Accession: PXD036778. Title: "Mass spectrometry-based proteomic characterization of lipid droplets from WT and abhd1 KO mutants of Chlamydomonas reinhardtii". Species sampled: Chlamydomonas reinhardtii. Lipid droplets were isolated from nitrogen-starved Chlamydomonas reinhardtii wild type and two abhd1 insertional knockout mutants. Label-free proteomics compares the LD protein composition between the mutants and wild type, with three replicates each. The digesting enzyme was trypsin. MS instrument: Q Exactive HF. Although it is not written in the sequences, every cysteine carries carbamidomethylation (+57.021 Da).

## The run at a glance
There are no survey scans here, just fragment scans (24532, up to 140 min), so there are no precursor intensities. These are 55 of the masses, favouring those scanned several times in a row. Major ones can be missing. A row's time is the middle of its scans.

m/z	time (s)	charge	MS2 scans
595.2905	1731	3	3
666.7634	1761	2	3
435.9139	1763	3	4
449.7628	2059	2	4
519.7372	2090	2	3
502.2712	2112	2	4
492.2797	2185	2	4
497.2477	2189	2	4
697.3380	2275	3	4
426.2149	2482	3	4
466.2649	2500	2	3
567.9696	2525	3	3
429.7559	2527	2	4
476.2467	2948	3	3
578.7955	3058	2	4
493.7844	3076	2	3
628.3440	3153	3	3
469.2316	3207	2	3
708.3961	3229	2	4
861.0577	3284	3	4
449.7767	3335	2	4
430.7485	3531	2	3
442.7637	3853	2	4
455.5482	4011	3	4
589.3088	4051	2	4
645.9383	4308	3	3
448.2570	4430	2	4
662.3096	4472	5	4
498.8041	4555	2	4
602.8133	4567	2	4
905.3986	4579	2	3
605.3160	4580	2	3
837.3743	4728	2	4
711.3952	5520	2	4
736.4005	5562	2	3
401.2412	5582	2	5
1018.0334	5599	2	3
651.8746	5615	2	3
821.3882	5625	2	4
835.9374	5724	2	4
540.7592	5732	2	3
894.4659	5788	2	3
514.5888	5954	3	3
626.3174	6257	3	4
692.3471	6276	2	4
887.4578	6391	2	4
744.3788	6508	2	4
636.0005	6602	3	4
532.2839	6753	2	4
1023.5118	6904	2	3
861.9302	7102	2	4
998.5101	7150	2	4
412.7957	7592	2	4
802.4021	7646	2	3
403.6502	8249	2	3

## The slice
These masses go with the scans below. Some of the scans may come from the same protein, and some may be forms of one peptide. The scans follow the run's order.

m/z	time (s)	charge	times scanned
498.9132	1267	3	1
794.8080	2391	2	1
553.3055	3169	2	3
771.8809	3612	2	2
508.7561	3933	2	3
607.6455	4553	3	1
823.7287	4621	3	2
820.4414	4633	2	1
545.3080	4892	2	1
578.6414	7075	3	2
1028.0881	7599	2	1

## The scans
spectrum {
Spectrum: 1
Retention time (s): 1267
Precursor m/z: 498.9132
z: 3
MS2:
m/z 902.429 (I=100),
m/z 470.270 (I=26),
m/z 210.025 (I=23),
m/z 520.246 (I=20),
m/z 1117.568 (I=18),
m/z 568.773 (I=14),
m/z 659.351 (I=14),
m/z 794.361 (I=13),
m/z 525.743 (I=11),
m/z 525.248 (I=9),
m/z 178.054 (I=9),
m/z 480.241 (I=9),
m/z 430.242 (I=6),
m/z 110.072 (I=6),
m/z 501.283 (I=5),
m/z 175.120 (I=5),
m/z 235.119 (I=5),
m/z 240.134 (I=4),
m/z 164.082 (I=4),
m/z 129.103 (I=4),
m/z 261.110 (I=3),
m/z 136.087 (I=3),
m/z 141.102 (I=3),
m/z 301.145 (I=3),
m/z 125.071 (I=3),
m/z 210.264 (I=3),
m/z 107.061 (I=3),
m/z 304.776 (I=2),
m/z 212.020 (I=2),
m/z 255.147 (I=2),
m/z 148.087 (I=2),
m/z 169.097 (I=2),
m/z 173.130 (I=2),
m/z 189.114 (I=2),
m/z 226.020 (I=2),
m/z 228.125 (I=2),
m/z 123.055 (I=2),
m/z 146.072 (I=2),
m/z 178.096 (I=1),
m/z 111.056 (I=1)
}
Hits:
* LSASPHGADSAAASPR (0.90)
Protein: PPM-type phosphatase domain-containing protein (CHLRE_06g263150v5, A0A2K3DMW1)
Peaks accounted for:
imm. H 110.072
a2 173.130
y1 175.120
internal PH 235.119
y2-NH3 255.147
y4 430.242
y5 501.283
b13 2+ 568.773
y7 659.351
y10 902.429

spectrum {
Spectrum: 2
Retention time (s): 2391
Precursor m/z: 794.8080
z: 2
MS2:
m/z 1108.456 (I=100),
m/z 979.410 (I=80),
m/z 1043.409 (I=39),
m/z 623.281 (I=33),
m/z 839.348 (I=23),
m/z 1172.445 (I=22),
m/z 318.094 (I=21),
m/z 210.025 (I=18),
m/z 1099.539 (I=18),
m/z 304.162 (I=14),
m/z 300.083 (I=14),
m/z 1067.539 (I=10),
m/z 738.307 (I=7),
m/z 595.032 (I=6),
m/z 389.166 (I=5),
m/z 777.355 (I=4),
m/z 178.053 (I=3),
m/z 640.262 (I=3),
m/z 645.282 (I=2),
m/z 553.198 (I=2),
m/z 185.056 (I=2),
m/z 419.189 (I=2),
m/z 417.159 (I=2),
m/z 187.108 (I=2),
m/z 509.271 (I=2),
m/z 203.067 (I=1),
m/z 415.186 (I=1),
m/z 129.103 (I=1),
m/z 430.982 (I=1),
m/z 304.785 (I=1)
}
Hits:
* DSDVEGM[+15.9949]TDGFDER (0.99)
Protein: Nucleotide-diphospho-sugar transferase domain-containing protein (CHLRE_06g288500v5, A8J2E5)
Peaks accounted for:
b2-H2O 185.056
b2 203.067
b3-H2O 300.083
y2 304.162
b3 318.094
a4 389.166
b4 417.159
y3 419.189
y5 623.281
y6 738.307
y7 839.348
y9-CH4SO 979.410
y9 1043.409
y10-CH4SO 1108.456
y10 1172.445

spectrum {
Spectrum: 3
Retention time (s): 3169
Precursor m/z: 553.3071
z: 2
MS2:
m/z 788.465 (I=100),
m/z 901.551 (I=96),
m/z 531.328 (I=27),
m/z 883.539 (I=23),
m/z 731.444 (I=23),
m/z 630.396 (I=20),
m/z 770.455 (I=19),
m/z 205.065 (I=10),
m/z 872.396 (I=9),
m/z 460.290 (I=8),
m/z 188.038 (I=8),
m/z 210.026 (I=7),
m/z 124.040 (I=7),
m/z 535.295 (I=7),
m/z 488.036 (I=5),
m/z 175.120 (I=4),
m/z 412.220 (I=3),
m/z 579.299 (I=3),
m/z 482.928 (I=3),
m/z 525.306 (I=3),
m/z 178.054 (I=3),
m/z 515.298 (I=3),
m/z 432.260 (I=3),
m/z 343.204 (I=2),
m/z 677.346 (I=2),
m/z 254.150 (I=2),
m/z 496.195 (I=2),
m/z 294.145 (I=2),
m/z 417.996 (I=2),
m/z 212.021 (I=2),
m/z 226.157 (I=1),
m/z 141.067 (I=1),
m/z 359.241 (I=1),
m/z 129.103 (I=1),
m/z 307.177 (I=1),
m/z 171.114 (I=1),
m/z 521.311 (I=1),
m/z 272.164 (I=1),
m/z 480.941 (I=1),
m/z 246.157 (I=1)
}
Hits:
* GM[+15.9949]LGTVATIAR (0.99)
Protein: Uncharacterized protein (CHLRE_06g278750v5, A8J1X0)
Peaks accounted for:
b2-CH4SO 141.067
internal LG 171.114
y1 175.120
b2 205.065
y2 246.157
b3-CH4SO 254.150
internal LGT 272.164
y3 359.241
b5-CH4SO 412.220
y4 460.290
precursor-CH4SO 2+ 521.311
y5 531.328
y6 630.396
y7 731.444
y8-H2O 770.455
y8 788.465
y9-H2O 883.539
y9 901.551

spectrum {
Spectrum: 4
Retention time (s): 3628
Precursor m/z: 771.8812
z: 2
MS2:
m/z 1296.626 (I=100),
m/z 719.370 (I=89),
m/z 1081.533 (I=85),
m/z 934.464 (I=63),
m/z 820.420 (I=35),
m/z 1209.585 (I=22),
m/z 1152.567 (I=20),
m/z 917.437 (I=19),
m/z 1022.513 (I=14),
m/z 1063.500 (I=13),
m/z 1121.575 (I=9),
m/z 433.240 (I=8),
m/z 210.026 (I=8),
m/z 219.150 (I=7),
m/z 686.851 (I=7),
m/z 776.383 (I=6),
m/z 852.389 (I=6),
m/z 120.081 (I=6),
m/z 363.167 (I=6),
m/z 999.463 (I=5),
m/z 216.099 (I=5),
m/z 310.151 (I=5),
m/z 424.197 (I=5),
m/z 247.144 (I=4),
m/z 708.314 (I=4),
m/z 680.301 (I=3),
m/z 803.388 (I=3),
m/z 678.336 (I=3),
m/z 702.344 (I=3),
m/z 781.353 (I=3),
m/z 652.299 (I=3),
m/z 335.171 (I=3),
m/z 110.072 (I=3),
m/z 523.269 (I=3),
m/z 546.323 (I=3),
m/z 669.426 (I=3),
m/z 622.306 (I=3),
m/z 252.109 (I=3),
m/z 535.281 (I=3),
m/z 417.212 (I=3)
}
Hits:
* VFSGAFNTPSSTTAR (0.99)
Protein: Mitochondrial NADH:ubiquinone oxidoreductase 23 kDa subunit (CHLRE_14g617826v5, Q6QAY4)
Peaks accounted for:
imm. F 120.081
internal NT 216.099
a2 219.150
b2 247.144
internal FNT 363.167
y5 535.281
y6 622.306
y7-NH3 702.344
y7 719.370
y8-NH3 803.388
y8 820.420
y9-NH3 917.437
y9 934.464
y10 1081.533
y11 1152.567
y12 1209.585
y13 1296.626

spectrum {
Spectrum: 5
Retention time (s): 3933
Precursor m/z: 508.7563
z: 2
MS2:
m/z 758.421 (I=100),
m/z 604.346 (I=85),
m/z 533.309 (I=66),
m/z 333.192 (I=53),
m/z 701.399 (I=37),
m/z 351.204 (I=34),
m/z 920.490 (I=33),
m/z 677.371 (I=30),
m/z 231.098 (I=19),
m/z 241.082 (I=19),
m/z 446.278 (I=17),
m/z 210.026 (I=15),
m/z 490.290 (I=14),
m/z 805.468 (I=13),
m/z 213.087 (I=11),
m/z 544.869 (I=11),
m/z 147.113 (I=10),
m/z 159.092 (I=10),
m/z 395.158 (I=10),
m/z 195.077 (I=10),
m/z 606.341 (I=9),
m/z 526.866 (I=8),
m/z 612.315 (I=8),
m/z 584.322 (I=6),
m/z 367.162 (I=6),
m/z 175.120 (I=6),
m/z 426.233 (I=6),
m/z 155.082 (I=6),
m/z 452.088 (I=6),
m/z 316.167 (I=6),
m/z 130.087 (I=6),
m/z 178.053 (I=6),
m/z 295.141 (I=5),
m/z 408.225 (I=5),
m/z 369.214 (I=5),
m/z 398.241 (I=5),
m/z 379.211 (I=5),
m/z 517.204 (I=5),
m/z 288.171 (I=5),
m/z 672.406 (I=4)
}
Hits:
* EEGPASLWK (0.99)
Protein: Uncharacterized protein (CHLRE_06g278750v5, A8J1X0)
Peaks accounted for:
y1-NH3 130.087
y1 147.113
internal GP 155.082
imm. W 159.092
a2 231.098
b2-H2O 241.082
y2-NH3 316.167
y2 333.192
y6 2+ 351.204
internal PASL 369.214
b4-H2O 395.158
y3 446.278
y4 533.309
y5 604.346
y6 701.399
y7 758.421

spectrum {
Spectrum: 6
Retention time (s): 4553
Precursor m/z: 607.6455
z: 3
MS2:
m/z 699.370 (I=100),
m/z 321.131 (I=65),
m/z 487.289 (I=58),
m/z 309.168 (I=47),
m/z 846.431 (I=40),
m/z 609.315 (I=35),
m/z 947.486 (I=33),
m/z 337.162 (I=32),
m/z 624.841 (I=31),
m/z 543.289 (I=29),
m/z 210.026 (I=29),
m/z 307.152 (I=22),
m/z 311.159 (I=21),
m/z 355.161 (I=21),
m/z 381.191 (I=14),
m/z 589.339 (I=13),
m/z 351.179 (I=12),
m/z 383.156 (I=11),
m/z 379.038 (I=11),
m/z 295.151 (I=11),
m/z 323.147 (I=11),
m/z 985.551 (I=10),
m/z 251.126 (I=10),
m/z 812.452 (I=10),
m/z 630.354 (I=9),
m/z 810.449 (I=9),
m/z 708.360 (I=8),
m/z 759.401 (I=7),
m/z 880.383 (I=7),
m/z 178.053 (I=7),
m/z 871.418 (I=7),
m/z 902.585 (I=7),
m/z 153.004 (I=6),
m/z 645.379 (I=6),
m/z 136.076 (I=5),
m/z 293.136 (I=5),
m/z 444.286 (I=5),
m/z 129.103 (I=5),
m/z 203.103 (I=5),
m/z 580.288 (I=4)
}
Hits:
* TTLDSLTAATSENQQLK (0.90)
Protein: Uncharacterized protein (CHLRE_03g196900v5, A8IWT7)
Peaks accounted for:
y1-H2O 129.103
b2 203.103
y5 630.354
y6 759.401
y7 846.431
y8 947.486

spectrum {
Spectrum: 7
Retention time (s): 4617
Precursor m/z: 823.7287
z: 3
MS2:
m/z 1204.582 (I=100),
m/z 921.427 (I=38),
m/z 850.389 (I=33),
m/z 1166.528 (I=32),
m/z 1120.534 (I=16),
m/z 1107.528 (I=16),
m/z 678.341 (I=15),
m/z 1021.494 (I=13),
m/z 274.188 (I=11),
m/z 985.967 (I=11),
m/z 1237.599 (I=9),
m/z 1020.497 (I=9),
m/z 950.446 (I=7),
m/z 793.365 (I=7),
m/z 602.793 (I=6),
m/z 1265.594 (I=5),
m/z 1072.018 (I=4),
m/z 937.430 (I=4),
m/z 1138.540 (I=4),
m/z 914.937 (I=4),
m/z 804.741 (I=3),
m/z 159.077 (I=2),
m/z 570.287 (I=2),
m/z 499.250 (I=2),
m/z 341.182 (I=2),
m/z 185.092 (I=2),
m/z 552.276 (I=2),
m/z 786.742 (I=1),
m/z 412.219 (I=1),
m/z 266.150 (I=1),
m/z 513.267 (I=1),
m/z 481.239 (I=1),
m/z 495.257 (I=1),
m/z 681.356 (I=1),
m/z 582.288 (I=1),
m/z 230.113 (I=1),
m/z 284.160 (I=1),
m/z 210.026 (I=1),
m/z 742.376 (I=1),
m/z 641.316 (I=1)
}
Hits:
* SAAPTAAATSVSEVPSVAGDSTTDVR + a sodium ion in place of a proton (+21.982 Da) (site open) (0.90)
Protein: Uncharacterized protein (CHLRE_03g196900v5, A8IWT7)
Peaks accounted for:
b2 159.077
internal PS 185.092
b3 230.113
internal VPS-H2O 266.150
y2 274.188
internal VPS 284.160
internal AAPT 341.182
internal PTAAA 412.219
b6-H2O 481.239
b6 499.250
internal PTAAAT 513.267
b7-H2O 552.276
b7 570.287
y12 2+ 602.793
y6 678.341
b9 742.376
y7 793.365
y8 850.389
y18 2+ 914.937
y9 921.427
y19 2+ 950.446
y20 2+ 985.967
y10 1020.497
y21 2+ 1021.494
y22 2+ 1072.018
y11 1107.528
y23 2+ 1120.534
a13 1138.540
b13 1166.528
y12 1204.582
a14 1237.599
b14 1265.594

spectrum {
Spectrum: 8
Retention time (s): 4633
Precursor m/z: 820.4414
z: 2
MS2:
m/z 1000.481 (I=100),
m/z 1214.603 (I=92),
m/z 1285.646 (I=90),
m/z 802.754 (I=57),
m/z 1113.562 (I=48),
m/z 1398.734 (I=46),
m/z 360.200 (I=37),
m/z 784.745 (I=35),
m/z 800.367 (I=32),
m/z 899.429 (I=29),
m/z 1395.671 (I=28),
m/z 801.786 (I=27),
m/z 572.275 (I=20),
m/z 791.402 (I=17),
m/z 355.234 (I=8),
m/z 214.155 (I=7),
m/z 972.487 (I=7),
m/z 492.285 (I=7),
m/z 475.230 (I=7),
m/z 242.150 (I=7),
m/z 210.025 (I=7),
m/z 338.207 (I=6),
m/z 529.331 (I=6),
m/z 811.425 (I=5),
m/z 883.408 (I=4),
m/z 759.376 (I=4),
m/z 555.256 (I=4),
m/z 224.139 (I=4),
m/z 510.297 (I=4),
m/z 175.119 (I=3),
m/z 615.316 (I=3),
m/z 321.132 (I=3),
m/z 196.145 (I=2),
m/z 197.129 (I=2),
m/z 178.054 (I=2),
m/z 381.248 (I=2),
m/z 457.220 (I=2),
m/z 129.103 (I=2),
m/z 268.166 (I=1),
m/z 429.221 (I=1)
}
Hits:
* QLLATITVNNPN[+0.9840]GQR (0.99)
Protein: Uncharacterized protein (CHLRE_03g196900v5, A8IWT7)
Peaks accounted for:
y1 175.119
a2 214.155
b2-H2O 224.139
b2 242.150
b3-NH3 338.207
b3 355.234
y3 360.200
y4 475.230
b5-NH3 510.297
y5-NH3 555.256
y5 572.275
y7 800.367
precursor-H2O 2+ 811.425
y8 899.429
y9 1000.481
y10 1113.562
y11 1214.603
y12 1285.646
y13 1398.734

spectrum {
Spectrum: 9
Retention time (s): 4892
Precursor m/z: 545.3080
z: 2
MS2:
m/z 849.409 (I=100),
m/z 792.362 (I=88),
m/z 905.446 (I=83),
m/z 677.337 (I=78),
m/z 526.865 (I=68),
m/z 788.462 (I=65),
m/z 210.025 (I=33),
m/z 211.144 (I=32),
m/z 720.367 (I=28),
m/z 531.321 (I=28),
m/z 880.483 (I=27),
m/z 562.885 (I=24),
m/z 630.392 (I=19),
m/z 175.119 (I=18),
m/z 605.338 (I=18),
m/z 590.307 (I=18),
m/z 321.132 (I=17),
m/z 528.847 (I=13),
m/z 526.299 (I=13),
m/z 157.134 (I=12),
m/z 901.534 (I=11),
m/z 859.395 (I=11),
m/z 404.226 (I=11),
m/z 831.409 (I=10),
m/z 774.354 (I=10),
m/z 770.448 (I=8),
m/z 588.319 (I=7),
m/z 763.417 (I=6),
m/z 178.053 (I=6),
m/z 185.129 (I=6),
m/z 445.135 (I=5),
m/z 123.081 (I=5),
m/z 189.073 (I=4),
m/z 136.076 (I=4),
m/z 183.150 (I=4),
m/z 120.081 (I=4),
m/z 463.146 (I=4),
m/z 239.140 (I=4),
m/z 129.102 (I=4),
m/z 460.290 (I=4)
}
Against scan 3, the neutral mass is about 16.00 Da lighter. Shared peaks include scan 3's y1, y4, y5, y6, y8 and y9. Moved by the same mass: scan 3's b2 to 189.073.
Hits:
* GMLGTVATIAR (0.99)
Protein: Uncharacterized protein (CHLRE_06g278750v5, A8J1X0)
Peaks accounted for:
y1 175.119
b2 189.073
y4 460.290
y5 531.321
y6 630.392
y8-H2O 770.448
y8 788.462
y9 901.534

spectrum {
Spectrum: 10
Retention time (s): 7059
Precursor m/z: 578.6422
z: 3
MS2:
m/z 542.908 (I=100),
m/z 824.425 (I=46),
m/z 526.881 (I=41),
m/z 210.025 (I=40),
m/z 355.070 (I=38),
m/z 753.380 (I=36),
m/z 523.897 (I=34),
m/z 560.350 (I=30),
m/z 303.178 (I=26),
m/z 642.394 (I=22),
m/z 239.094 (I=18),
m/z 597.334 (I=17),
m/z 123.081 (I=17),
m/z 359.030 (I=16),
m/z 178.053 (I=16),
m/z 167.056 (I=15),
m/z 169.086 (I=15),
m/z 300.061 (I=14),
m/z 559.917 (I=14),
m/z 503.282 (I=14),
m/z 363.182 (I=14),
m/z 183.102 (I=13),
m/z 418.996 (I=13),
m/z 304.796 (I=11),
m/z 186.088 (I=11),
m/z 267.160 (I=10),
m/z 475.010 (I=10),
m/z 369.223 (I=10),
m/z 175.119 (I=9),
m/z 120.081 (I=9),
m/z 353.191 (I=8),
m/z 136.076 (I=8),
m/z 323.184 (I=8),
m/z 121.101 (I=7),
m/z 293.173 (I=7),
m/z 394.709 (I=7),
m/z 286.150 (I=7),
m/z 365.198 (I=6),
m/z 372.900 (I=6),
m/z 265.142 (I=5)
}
Hits:
* NAIINAAELASYDQIK (0.90)
Protein: Uncharacterized protein (CHLRE_06g278750v5, A8J1X0)
Peaks accounted for:
imm. Y 136.076
b2 186.088
y4 503.282
b6 597.334
y6 753.380
y7 824.425

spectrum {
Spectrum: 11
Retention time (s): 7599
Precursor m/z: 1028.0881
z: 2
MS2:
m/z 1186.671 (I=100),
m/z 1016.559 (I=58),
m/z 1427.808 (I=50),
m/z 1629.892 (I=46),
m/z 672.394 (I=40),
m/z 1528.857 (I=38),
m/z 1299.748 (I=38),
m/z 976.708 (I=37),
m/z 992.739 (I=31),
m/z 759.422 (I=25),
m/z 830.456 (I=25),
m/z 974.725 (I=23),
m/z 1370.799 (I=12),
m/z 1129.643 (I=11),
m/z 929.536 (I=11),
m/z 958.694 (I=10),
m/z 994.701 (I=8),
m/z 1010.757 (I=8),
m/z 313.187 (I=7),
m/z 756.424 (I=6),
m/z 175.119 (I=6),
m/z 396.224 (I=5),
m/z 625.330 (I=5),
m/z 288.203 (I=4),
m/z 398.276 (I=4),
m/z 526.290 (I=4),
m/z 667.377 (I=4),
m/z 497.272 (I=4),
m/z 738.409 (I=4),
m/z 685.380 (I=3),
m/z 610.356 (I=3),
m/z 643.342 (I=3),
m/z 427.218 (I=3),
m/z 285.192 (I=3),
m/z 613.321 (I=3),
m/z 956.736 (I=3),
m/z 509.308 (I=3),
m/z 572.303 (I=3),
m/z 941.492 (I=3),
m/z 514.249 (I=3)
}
Hits:
* IAAGLTTGALGISVASPTDLVK (0.99)
Protein: Uncharacterized protein (CHLRE_06g278750v5, A8J1X0)
Peaks accounted for:
a4 285.192
b4 313.187
internal PTDL 427.218
b6-H2O 509.308
internal PTDLV 526.290
b7-H2O 610.356
b8-H2O 667.377
y6 672.394
b8 685.380
b9-H2O 738.409
b9 756.424
y7 759.422
y8 830.456
y9 929.536
y10 1016.559
y11 1129.643
y12 1186.671
y13 1299.748
y14 1370.799
y15 1427.808
y16 1528.857
y17 1629.892

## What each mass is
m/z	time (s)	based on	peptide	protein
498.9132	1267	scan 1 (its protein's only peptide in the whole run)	LSASPHGADSAAASPR	PPM-type phosphatase domain-containing protein (A0A2K3DMW1) (rests on one peptide)
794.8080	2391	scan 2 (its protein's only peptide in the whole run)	DSDVEGM[+15.9949]TDGFDER	Nucleotide-diphospho-sugar transferase domain-containing protein (A8J2E5) (rests on one peptide)
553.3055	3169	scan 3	GM[+15.9949]LGTVATIAR	Uncharacterized protein (A8J1X0)
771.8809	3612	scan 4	VFSGAFNTPSSTTAR	Mitochondrial NADH:ubiquinone oxidoreductase 23 kDa subunit (Q6QAY4)
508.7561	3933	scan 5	EEGPASLWK	Uncharacterized protein (A8J1X0)
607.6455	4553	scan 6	TTLDSLTAATSENQQLK	Uncharacterized protein (A8IWT7)
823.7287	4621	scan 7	SAAPTAAATSVSEVPSVAGDSTTDVR, carrying a sodium ion in place of a proton (+21.982 Da) at an undetermined site	Uncharacterized protein (A8IWT7)
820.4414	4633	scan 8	QLLATITVNNPN[+0.9840]GQR	Uncharacterized protein (A8IWT7)
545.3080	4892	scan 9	GMLGTVATIAR	Uncharacterized protein (A8J1X0)
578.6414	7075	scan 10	NAIINAAELASYDQIK	Uncharacterized protein (A8J1X0)
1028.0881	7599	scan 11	IAAGLTTGALGISVASPTDLVK	Uncharacterized protein (A8J1X0)

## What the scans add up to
- Scans 3, 5, 9, 10 and 11: 4 peptides of Uncharacterized protein (CHLRE_06g278750v5, A8J1X0). These scans cover residues 52-71, 113-134 and 181-196 of its 298 residues.
- Scans 6, 7 and 8: 3 peptides of Uncharacterized protein (CHLRE_03g196900v5, A8IWT7). These scans cover residues 25-39, 149-174 and 177-193 of its 257 residues.